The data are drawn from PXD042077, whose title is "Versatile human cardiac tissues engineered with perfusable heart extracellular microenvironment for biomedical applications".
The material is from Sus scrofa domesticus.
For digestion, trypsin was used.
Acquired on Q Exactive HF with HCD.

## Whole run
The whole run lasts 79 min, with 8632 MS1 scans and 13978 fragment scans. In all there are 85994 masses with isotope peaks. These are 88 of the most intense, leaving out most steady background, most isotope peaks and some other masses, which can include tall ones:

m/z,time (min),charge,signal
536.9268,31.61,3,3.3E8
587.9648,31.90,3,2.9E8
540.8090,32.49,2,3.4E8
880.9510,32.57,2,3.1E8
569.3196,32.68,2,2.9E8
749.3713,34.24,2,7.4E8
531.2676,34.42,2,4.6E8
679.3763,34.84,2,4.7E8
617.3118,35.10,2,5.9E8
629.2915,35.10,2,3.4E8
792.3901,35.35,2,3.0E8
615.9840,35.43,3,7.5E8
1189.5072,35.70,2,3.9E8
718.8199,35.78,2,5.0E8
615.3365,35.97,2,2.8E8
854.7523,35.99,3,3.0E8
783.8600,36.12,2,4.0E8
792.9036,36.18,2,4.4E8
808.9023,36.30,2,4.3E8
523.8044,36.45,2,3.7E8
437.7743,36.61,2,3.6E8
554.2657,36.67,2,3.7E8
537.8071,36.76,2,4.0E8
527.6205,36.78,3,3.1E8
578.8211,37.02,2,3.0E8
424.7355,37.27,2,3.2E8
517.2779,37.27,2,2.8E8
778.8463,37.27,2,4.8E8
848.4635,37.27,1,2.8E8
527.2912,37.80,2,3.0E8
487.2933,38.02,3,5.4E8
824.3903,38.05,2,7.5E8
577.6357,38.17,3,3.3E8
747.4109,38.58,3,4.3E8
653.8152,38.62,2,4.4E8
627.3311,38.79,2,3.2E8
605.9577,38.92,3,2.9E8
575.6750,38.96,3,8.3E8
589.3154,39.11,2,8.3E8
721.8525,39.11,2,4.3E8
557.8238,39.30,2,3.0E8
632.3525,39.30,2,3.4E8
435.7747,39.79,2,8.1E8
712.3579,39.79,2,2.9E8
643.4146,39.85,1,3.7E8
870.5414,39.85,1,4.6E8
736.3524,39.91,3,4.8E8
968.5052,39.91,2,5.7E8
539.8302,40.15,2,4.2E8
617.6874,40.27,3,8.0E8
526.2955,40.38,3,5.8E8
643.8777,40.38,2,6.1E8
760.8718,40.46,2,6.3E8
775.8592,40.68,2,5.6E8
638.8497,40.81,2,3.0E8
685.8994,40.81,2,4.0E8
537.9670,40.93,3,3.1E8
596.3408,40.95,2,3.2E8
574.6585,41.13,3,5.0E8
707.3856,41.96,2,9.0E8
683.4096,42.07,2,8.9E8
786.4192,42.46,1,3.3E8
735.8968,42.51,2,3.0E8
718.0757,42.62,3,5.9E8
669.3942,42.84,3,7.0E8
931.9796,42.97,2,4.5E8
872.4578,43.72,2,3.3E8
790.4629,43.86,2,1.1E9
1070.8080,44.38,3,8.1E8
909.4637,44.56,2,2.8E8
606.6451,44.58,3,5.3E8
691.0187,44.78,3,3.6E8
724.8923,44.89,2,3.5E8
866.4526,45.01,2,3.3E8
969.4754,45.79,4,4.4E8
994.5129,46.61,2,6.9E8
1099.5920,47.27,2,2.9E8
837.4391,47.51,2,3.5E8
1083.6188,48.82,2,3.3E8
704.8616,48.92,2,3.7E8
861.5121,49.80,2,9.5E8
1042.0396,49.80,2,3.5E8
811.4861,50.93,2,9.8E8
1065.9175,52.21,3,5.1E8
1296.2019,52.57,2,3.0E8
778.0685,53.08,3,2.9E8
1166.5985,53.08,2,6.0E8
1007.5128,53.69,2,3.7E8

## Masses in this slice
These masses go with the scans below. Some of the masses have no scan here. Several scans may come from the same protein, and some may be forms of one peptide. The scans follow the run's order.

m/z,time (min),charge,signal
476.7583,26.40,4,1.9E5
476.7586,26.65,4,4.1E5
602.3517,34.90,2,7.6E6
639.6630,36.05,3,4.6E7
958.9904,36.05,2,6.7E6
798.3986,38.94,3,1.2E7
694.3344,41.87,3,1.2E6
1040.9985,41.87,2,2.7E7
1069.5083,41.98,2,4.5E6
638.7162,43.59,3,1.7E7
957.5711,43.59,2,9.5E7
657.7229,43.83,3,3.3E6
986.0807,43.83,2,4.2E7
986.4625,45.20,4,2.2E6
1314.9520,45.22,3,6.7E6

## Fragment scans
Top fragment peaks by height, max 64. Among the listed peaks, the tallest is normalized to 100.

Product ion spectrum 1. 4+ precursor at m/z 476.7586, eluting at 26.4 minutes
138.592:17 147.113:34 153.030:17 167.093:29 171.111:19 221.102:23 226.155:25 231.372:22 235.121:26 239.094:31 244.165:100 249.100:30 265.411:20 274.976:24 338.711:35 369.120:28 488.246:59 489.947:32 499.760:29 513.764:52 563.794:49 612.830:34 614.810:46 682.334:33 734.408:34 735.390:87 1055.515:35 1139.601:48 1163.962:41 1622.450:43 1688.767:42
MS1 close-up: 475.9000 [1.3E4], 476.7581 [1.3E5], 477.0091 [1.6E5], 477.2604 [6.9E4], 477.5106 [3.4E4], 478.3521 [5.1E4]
Marked peaks:
y1 +K: 147.113
y2 +P: 244.165
y6^2+: 338.711
y13^2+: 734.408
y13^3+: 489.947
b2 +VA: 171.111
b11^2+: 614.810
b13^3+ +PH: 488.246
y2-18: 226.155
Suggested sequence: VAEHPPRPASE[+57.0215]PHVVPK
Probability correct: 20%
Runners-up: VAEH[+57.0215]PPRPASEPHVVPK [10%]
Source protein: Titin (A0A8D0P1X1), if the peptide is right

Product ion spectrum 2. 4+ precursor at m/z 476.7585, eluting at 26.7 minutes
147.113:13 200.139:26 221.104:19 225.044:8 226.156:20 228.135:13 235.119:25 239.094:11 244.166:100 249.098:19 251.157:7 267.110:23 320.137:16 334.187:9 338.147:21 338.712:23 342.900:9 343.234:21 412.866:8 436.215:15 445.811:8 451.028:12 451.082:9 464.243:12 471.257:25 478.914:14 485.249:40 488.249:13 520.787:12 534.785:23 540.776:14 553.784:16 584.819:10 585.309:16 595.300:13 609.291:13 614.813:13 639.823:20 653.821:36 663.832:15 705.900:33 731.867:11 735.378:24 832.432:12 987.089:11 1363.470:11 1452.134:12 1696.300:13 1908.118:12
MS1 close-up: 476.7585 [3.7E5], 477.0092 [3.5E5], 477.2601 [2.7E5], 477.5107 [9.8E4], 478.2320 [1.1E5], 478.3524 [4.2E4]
Marked peaks:
y1 +K: 147.113
y2 +P: 244.166
y3 +V: 343.234
y6^2+ +PHV: 338.712
y13^2+: 705.900
b2 +[+57.0215]-VA: 228.135
b8^2+: 471.257
b11^2+ +ASE: 614.813
b13^2+ +PH: 731.867
b13^3+: 488.249
y2-18: 226.156
a2: 200.139
internal AEH-18: 320.137
internal PHV: 334.187
internal AEH: 338.147
Suggested sequence: [+57.0215]-VAEHPPRPASEPHVVPK
Probability correct: 55%
Runners-up: VAEH[+57.0215]PPRPASEPHVVPK [5%]
Source protein: Titin (A0A8D0P1X1), if the peptide is right

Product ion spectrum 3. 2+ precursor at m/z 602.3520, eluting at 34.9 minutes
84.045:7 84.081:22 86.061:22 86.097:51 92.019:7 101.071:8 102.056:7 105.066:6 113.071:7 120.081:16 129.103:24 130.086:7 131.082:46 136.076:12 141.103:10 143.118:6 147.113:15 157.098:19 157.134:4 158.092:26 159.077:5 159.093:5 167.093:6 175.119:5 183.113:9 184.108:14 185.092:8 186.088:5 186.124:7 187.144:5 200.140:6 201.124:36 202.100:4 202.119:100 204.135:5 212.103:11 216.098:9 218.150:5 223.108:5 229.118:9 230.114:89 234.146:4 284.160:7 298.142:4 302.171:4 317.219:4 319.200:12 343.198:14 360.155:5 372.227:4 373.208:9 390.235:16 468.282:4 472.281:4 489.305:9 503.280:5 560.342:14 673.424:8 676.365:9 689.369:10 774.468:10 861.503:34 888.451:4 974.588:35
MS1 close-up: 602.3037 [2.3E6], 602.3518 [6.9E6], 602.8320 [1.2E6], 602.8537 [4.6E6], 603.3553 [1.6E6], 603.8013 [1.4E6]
Marked peaks:
y1 +K: 147.113
y2 +A: 218.150
y3 +T: 319.200
y4 +A: 390.235
y5 +V: 489.305
y6 +A: 560.342
y7 +I: 673.424
y8 +T: 774.468
y9 +S: 861.503
y10 +L: 974.588
b1 +[+57.0215]-T: 159.077
b2 +A: 230.114
b3 +L: 343.198
y1-18: 129.103
y1-17: 130.086
y2-18: 200.140
y2-17: 201.124
y3-17: 302.171
y4-18: 372.227
y4-17: 373.208
y5-17: 472.281
b2-18: 212.103
a1: 131.082
a2: 202.119
imm. K-17: 84.081
imm. L/I: 86.097
Suggested sequence: [+57.0215]-TALSTIAVATAK
Probability correct: 80%
Runners-up: nothing close
Source protein: Titin (A0A8D0P1X1), if the peptide is right

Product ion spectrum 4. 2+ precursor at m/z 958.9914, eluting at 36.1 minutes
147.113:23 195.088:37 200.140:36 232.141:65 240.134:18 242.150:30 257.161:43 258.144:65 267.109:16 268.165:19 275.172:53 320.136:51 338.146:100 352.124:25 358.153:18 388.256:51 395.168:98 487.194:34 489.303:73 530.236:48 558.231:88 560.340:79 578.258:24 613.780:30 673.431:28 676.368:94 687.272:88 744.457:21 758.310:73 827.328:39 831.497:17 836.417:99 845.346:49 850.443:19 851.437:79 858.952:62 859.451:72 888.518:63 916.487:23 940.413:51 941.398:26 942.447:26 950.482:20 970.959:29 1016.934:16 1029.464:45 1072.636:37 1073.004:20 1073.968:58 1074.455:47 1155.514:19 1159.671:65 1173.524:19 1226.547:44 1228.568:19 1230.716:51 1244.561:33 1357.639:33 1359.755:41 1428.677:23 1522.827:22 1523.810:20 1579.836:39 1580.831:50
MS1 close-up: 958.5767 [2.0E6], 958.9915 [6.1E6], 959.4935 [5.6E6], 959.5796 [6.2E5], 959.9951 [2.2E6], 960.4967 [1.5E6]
Marked peaks:
y1 +K: 147.113
y2 +Q: 275.172
y3 +L: 388.256
y4 +T: 489.303
y5 +A: 560.340
y6 +I: 673.431
y7 +A: 744.457
y8 +S: 831.497
y9 +G: 888.518
y11 +IA: 1072.636
y12 +S: 1159.671
y13 +A: 1230.716
y14 +E: 1359.755
y15 +Y: 1522.827
y16 +G: 1579.836
y17^2+ +H: 858.952
b3 +AEH: 338.146
b4 +G: 395.168
b5 +Y: 558.231
b6 +E: 687.272
b7 +A: 758.310
b8 +S: 845.346
b10 +IA: 1029.464
b12 +GS: 1173.524
b13 +A: 1244.561
b14 +I: 1357.639
b15 +A: 1428.677
y2-18: 257.161
y2-17: 258.144
y17-17^2+: 850.443
b3-18: 320.136
b8-18: 827.328
b9-18: 940.413
b12-18: 1155.514
b12-18^2+: 578.258
b13-18: 1226.547
b13-18^2+: 613.780
a5: 530.236
p-17^2+: 950.482
internal HG: 195.088
internal LQ: 242.150
internal EH: 267.109
internal HGY: 358.153
internal EHGY: 487.194
y17^2+ isotope: 859.451
y16 isotope: 1580.831
Suggested sequence: AEHGYEASIAGSAIATLQK
Probability correct: 99%
Runners-up: nothing close
Source protein: Titin (A0A8D0P1X1)

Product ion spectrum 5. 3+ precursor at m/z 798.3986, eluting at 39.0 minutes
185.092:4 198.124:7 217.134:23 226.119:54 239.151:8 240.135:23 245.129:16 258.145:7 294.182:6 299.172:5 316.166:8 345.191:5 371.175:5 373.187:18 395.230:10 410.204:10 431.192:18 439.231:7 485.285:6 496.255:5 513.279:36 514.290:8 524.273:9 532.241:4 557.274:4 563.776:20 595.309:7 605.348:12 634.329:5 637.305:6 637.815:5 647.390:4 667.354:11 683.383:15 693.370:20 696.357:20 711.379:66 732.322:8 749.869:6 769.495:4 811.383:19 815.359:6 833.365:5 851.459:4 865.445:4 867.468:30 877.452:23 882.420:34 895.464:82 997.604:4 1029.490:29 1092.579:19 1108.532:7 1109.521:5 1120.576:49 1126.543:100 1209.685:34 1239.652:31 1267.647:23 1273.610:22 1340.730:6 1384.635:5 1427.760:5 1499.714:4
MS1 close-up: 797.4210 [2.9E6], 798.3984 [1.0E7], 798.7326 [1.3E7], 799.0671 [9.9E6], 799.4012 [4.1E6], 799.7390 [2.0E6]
Marked peaks:
y2 +FK: 294.182
y3 +T: 395.230
y4 +E: 524.273
y5 +A: 595.309
y6 +T: 696.357
y7 +D: 811.383
y8 +A: 882.420
y9 +F: 1029.490
y10 +P: 1126.543
y10^2+: 563.776
y11 +F: 1273.610
y11^2+: 637.305
y13^2+ +PQ: 749.869
b4: 513.279
b6 +PT: 711.379
b8 +PS: 895.464
b10 +PQ: 1120.576
b11 +F: 1267.647
b11^2+: 634.329
y10-18: 1108.532
y10-17: 1109.521
y12-17: 1384.635
b4-17: 496.255
b6-18: 693.370
b8-18: 877.452
b8-18^2+: 439.231
a4: 485.285
a6: 683.383
a8: 867.468
a10: 1092.579
a11: 1239.652
internal PS: 185.092
internal PQ-28: 198.124
internal FP-28: 217.134
internal PQ: 226.119
internal FP: 245.129
internal PFA: 316.166
internal PQF: 373.187
internal PSPQ: 410.204
internal PFAD: 431.192
internal PFADT: 532.241
internal PSPQF: 557.274
Suggested sequence: [+57.0215]-VRAEPTPSPQFPFADTAETFK
Probability correct: 55%
Runners-up: VRAE[+57.0215]PTPSPQFPFADTAETFK [10%]
Source protein: Titin (A0A8D0P1X1), if the peptide is right

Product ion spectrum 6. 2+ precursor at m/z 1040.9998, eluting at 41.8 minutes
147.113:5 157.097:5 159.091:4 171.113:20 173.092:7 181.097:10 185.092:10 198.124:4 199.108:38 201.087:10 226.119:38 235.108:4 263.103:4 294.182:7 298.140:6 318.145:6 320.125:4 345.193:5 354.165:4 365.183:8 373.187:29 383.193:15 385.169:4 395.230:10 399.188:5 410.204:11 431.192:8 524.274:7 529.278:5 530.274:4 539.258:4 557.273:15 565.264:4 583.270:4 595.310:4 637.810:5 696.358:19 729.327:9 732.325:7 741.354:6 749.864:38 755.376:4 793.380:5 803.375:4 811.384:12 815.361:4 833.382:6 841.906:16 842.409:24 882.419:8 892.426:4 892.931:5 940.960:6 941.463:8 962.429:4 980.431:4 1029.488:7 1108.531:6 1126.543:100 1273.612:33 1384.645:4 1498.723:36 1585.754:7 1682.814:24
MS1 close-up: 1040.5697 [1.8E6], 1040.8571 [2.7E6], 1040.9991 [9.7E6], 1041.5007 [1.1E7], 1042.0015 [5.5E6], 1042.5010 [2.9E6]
Marked peaks:
y1 +K: 147.113
y2 +F: 294.182
y3 +T: 395.230
y4 +E: 524.274
y5 +A: 595.310
y6 +T: 696.358
y7 +D: 811.384
y8 +A: 882.419
y9 +F: 1029.488
y10 +P: 1126.543
y11 +F: 1273.612
y13 +PQ: 1498.723
y13^2+: 749.864
y14 +S: 1585.754
y14^2+: 793.380
y15 +P: 1682.814
y15^2+: 841.906
y16^2+ +T: 892.426
y17^2+ +P: 940.960
b2 +AE: 201.087
b3 +P: 298.140
b4 +T: 399.188
b6 +PS: 583.270
y10-18: 1108.531
y12-17: 1384.645
y13-17^2+: 741.354
b6-18: 565.264
a2: 173.092
internal PS-28: 157.097
internal PT-28: 171.113
internal PT-18: 181.097
internal PS: 185.092
internal PQ-28: 198.124
internal PT: 199.108
internal PQ: 226.119
internal PQF: 373.187
internal PTPS: 383.193
internal PSPQ: 410.204
internal PFAD: 431.192
internal PSPQF: 557.273
y15^2+ isotope: 842.409
y16^2+ isotope: 892.931
y17^2+ isotope: 941.463
Suggested sequence: AEPTPSPQFPFADTAETFK
Probability correct: 99%
Runners-up: nothing close
Source protein: Titin (A0A8D0P1X1)

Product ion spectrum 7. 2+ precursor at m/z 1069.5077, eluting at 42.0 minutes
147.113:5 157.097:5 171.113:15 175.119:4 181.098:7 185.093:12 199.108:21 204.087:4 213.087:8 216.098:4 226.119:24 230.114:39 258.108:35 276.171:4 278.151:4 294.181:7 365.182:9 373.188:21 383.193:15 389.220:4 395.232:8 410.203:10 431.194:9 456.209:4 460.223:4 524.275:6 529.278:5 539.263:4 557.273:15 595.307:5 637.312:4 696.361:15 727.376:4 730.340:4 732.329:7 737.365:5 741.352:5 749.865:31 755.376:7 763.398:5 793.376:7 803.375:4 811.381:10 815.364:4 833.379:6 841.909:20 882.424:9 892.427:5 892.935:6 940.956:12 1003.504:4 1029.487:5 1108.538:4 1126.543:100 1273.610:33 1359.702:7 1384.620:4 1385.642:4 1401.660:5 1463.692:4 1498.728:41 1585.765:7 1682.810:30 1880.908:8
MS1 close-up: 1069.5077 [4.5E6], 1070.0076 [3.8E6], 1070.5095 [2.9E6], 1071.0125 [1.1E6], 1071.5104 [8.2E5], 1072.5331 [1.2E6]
Against scan 6, the neutral mass is about 57.02 Da heavier. The peaks in common include that scan's y13, y13^2+, y14, y14^2+, y15, y15^2+, y16^2+ and y17^2+. Moved by the same mass: scan 6's b2 to 258.108, b4 to 456.209.
Marked peaks:
y1 +K: 147.113
y2 +F: 294.181
y3 +T: 395.232
y4 +E: 524.275
y5 +A: 595.307
y6 +T: 696.361
y7 +D: 811.381
y8 +A: 882.424
y9 +F: 1029.487
y10 +P: 1126.543
y11 +F: 1273.610
y11^2+: 637.312
y12 +Q: 1401.660
y13 +P: 1498.728
y13^2+: 749.865
y14 +S: 1585.765
y14^2+: 793.376
y15 +P: 1682.810
y15^2+: 841.909
y16^2+ +T: 892.427
y17 +P: 1880.908
y17^2+: 940.956
b2 +[+57.0215]-AE: 258.108
b4 +PT: 456.209
y2-18: 276.171
y10-18: 1108.538
y12-17: 1384.620
y13-17^2+: 741.352
y15-17^2+: 833.379
a2: 230.114
internal PS-28: 157.097
internal PT-28: 171.113
internal PT-18: 181.098
internal PS: 185.093
internal PT: 199.108
internal PQ: 226.119
internal PQF: 373.188
internal PTPS: 383.193
internal PSPQ: 410.203
internal PFAD: 431.194
internal SPQF: 460.223
internal PSPQF: 557.273
y16^2+ isotope: 892.935
Suggested sequence: [+57.0215]-AEPTPSPQFPFADTAETFK
Probability correct: 60%
Runners-up: AE[+57.0215]PTPSPQFPFADTAETFK [5%]
Source protein: Titin (A0A8D0P1X1), if the peptide is right

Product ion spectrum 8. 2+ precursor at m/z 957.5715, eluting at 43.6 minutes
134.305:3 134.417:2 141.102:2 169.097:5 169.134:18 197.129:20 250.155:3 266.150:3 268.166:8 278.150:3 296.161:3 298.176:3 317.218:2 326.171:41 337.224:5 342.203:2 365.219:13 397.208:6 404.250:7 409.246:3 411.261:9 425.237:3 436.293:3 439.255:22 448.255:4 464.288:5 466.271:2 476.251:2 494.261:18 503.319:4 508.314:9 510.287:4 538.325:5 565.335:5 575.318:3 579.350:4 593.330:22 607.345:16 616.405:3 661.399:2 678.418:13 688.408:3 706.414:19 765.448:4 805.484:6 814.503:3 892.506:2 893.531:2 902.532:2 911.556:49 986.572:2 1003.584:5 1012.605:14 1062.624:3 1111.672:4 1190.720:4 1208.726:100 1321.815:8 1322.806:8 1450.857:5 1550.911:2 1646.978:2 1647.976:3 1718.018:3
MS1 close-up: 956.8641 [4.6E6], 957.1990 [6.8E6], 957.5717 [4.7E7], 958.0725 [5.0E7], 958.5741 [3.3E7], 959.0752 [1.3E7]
Marked peaks:
y3 +GLK: 317.218
y4 +S: 404.250
y5 +V: 503.319
y6 +L: 616.405
y8 +PT: 814.503
y9 +P: 911.556
y10 +T: 1012.605
y11 +V: 1111.672
y12 +P: 1208.726
y13 +I: 1321.815
y14 +E: 1450.857
y16 +PV: 1646.978
y17 +A: 1718.018
b2 +VP: 197.129
b3 +A: 268.166
b4 +P: 365.219
b5 +V: 464.288
b6 +E: 593.330
b7 +I: 706.414
b9 +PV: 902.532
b10 +T: 1003.584
y12-18: 1190.720
b3-18: 250.155
b6-18: 575.318
b7-18: 688.408
a2: 169.134
a4: 337.224
a5: 436.293
a6: 565.335
a7: 678.418
internal PA-28: 141.102
internal PA: 169.097
internal PAP: 266.150
internal TPP-18: 278.150
internal TPP: 296.161
internal PVT: 298.176
internal PVE: 326.171
internal VEI: 342.203
internal APVE: 397.208
internal PPTL: 409.246
internal IPVT: 411.261
internal PVEI: 439.255
internal PAPVE: 494.261
internal PPTLV: 508.314
internal PAPVEI: 607.345
y13 isotope: 1322.806
y16 isotope: 1647.976
Suggested sequence: VPAPVEIPVTPPTLVSGLK
Probability correct: 99%
Runners-up: nothing close
Source protein: Titin (A0A8D0P1X1)

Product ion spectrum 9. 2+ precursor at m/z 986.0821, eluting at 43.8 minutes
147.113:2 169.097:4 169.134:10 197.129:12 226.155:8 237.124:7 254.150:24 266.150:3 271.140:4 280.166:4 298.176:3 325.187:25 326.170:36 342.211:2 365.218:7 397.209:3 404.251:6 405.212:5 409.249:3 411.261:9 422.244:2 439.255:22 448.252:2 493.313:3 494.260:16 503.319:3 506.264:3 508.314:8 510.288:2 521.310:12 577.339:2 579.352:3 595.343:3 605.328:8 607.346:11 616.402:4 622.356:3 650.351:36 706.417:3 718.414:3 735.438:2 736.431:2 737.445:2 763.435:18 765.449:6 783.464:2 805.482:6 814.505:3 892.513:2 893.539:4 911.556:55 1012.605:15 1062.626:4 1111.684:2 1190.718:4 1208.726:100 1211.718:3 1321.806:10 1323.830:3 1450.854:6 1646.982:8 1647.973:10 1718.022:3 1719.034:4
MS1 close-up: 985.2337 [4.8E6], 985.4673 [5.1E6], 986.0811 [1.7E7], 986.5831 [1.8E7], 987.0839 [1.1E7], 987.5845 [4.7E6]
Compared with scan 8, this peptide measures about 57.02 Da heavier. The peaks in common include that scan's y9, y10, y11, y12, y13, y14, y16 and y17. Moved by the same mass: that scan's b2 to 254.150, b3 to 325.187, b4 to 422.244, b5 to 521.310, b6 to 650.351.
Marked peaks:
y1 +K: 147.113
y4 +SGL: 404.251
y5 +V: 503.319
y6 +L: 616.402
y8 +PT: 814.505
y9 +P: 911.556
y10 +T: 1012.605
y11 +V: 1111.684
y12 +P: 1208.726
y13 +I: 1321.806
y14 +E: 1450.854
y16 +PV: 1646.982
y17 +A: 1718.022
b2 +[+57.0215]-VP: 254.150
b3 +A: 325.187
b4 +P: 422.244
b5 +V: 521.310
b6 +E: 650.351
b7 +I: 763.435
y9-18: 893.539
y12-18: 1190.718
a2: 226.155
a5: 493.313
a6: 622.356
a7: 735.438
internal PA: 169.097
internal PV-28: 169.134
internal PV: 197.129
internal PAP: 266.150
internal PVT-18: 280.166
internal PVT: 298.176
internal PVE: 326.170
internal PAPV: 365.218
internal APVE: 397.209
internal IPVT: 411.261
internal PVEI: 439.255
internal PAPVE: 494.260
internal PPTLV: 508.314
internal PPTLVS: 595.343
internal PAPVEI: 607.346
y16 isotope: 1647.973
y17 isotope: 1719.034
Suggested sequence: [+57.0215]-VPAPVEIPVTPPTLVSGLK
Probability correct: 75%
Runners-up: nothing close
Source protein: Titin (A0A8D0P1X1), if the peptide is right

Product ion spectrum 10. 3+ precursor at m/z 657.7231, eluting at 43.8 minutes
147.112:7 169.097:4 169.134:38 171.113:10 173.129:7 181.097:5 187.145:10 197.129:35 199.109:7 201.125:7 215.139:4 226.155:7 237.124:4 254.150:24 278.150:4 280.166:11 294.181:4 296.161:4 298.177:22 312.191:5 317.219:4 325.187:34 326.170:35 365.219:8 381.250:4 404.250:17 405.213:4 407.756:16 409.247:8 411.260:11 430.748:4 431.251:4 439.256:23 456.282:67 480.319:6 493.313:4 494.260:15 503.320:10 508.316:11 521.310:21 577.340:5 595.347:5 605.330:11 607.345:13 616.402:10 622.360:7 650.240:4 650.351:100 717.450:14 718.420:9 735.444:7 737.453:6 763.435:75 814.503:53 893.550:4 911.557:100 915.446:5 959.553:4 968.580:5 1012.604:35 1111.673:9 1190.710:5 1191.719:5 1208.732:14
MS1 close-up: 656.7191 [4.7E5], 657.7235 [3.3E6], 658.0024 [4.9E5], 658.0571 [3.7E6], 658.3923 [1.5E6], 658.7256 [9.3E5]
Against scan 8, the neutral mass is about 57.02 Da heavier. Recurring here: scan 8's y4, y5, y6, y8, y9, y10, y11 and y12. Moved by the same mass: that scan's b2 to 254.150, b3 to 325.187, b5 to 521.310, b6 to 650.351, b7 to 763.435.
Marked peaks:
y1 +K: 147.112
y3 +GL: 317.219
y4 +S: 404.250
y5 +V: 503.320
y6 +L: 616.402
y7 +T: 717.450
y8 +P: 814.503
y8^2+: 407.756
y9 +P: 911.557
y9^2+: 456.282
y10 +T: 1012.604
y11 +V: 1111.673
y12 +P: 1208.732
b2 +[+57.0215]-VP: 254.150
b3 +A: 325.187
b5 +PV: 521.310
b6 +E: 650.351
b7 +I: 763.435
b9 +PV: 959.553
y9-18: 893.550
y12-18: 1190.710
a2: 226.155
a5: 493.313
a6: 622.360
a7: 735.444
internal PA: 169.097
internal PV-28: 169.134
internal GL: 171.113
internal VT-28: 173.129
internal TP-18: 181.097
internal TL-28: 187.145
internal PV: 197.129
internal TP: 199.109
internal VT: 201.125
internal TL: 215.139
internal TPP-18: 278.150
internal PVT-18: 280.166
internal PTL-18: 294.181
internal TPP: 296.161
internal PVT: 298.177
internal PTL: 312.191
internal PVE: 326.170
internal PAPV: 365.219
internal PPTL: 409.247
internal IPVT: 411.260
internal PVEI: 439.256
internal PAPVE: 494.260
internal PPTLV: 508.316
internal PPTLVS: 595.347
internal PAPVEI: 607.345
y12-18 isotope: 1191.719
Suggested sequence: [+57.0215]-VPAPVEIPVTPPTLVSGLK
Probability correct: 75%
Runners-up: nothing close
Source protein: Titin (A0A8D0P1X1), if the peptide is right

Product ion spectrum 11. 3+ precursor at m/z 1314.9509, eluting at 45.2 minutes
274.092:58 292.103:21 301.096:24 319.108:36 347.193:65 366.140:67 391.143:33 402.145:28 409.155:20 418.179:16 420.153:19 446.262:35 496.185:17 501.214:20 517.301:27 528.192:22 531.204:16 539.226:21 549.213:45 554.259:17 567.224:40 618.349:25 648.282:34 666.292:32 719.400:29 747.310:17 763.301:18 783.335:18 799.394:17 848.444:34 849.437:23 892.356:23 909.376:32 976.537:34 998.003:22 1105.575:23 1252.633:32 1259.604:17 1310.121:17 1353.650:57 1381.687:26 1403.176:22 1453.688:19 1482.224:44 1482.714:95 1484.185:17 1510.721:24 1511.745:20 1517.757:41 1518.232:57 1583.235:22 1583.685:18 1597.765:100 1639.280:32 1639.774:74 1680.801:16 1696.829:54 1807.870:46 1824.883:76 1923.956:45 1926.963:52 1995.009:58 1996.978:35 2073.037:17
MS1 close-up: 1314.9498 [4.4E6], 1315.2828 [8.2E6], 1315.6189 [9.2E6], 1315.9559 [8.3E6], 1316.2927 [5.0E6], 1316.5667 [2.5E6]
Marked peaks:
y3 +AEK: 347.193
y4 +V: 446.262
y5 +A: 517.301
y6 +T: 618.349
y7 +T: 719.400
y8 +E: 848.444
y9 +K: 976.537
y10 +E: 1105.575
y11 +F: 1252.633
y12 +E: 1381.687
y13 +E: 1510.721
y14 +S: 1597.765
y14^2+: 799.394
y15 +V: 1696.829
y16 +Q: 1824.883
y17 +V: 1923.956
y18 +A: 1995.009
y18^2+: 998.003
y22^2+: 1259.604
y23^2+ +T: 1310.121
y24^2+ +S: 1353.650
y25^2+ +V: 1403.176
y26^2+ +T: 1453.688
y27^2+ +G: 1482.224
y28^2+ +A: 1517.757
y30^2+ +NE: 1639.280
b3 +FTC[+57.0215]: 409.155
b4 +S: 496.185
b5 +A: 567.224
b6 +V: 666.292
b8 +NE: 909.376
y16-17: 1807.870
b3-18: 391.143
b5-18: 549.213
b6-18: 648.282
b7-17: 763.301
b8-17: 892.356
a5: 539.226
internal C[+57.0215]SA-18: 301.096
internal C[+57.0215]SA: 319.108
internal C[+57.0215]SAV: 418.179
internal TC[+57.0215]SA: 420.153
y27^2+ isotope: 1482.714
y30^2+ isotope: 1639.774
Suggested sequence: FTC[+57.0215]SAVNEAGTVSTSC[+57.0215]YLAVQVSEEFEKETTAVAEK
Probability correct: 99%
Runners-up: nothing close
Source protein: Titin (A0A8D0P1X1)

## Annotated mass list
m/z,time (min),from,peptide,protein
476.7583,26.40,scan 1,VAEHPPRPASE[+57.0215]PHVVPK (only a guess),"Titin (A0A8D0P1X1), if the peptide is right"
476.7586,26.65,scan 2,[+57.0215]-VAEHPPRPASEPHVVPK (uncertain),"Titin (A0A8D0P1X1), if the peptide is right"
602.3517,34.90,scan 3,[+57.0215]-TALSTIAVATAK (uncertain),"Titin (A0A8D0P1X1), if the peptide is right"
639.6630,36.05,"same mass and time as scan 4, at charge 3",AEHGYEASIAGSAIATLQK,Titin (A0A8D0P1X1)
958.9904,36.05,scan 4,AEHGYEASIAGSAIATLQK,Titin (A0A8D0P1X1)
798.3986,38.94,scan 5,[+57.0215]-VRAEPTPSPQFPFADTAETFK (uncertain),"Titin (A0A8D0P1X1), if the peptide is right"
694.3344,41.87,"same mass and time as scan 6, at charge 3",AEPTPSPQFPFADTAETFK,Titin (A0A8D0P1X1)
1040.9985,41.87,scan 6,AEPTPSPQFPFADTAETFK,Titin (A0A8D0P1X1)
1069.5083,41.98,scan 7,[+57.0215]-AEPTPSPQFPFADTAETFK (uncertain),"Titin (A0A8D0P1X1), if the peptide is right"
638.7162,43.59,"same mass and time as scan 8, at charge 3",VPAPVEIPVTPPTLVSGLK,Titin (A0A8D0P1X1)
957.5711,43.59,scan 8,VPAPVEIPVTPPTLVSGLK,Titin (A0A8D0P1X1)
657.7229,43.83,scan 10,[+57.0215]-VPAPVEIPVTPPTLVSGLK (uncertain),"Titin (A0A8D0P1X1), if the peptide is right"
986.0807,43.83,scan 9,[+57.0215]-VPAPVEIPVTPPTLVSGLK (uncertain),"Titin (A0A8D0P1X1), if the peptide is right"
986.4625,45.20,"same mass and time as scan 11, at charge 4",FTC[+57.0215]SAVNEAGTVSTSC[+57.0215]YLAVQVSEEFEKETTAVAEK,Titin (A0A8D0P1X1)
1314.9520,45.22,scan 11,FTC[+57.0215]SAVNEAGTVSTSC[+57.0215]YLAVQVSEEFEKETTAVAEK,Titin (A0A8D0P1X1)

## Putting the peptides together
- Scans 4, 6, 8 and 11: 4 peptides of Titin (A0A8D0P1X1). These scans cover residues 781-799, 828-846, 887-905 and 968-1003 of its 27034 residues. Scans 1, 2, 3, 5, 7, 9 and 10 may belong here too.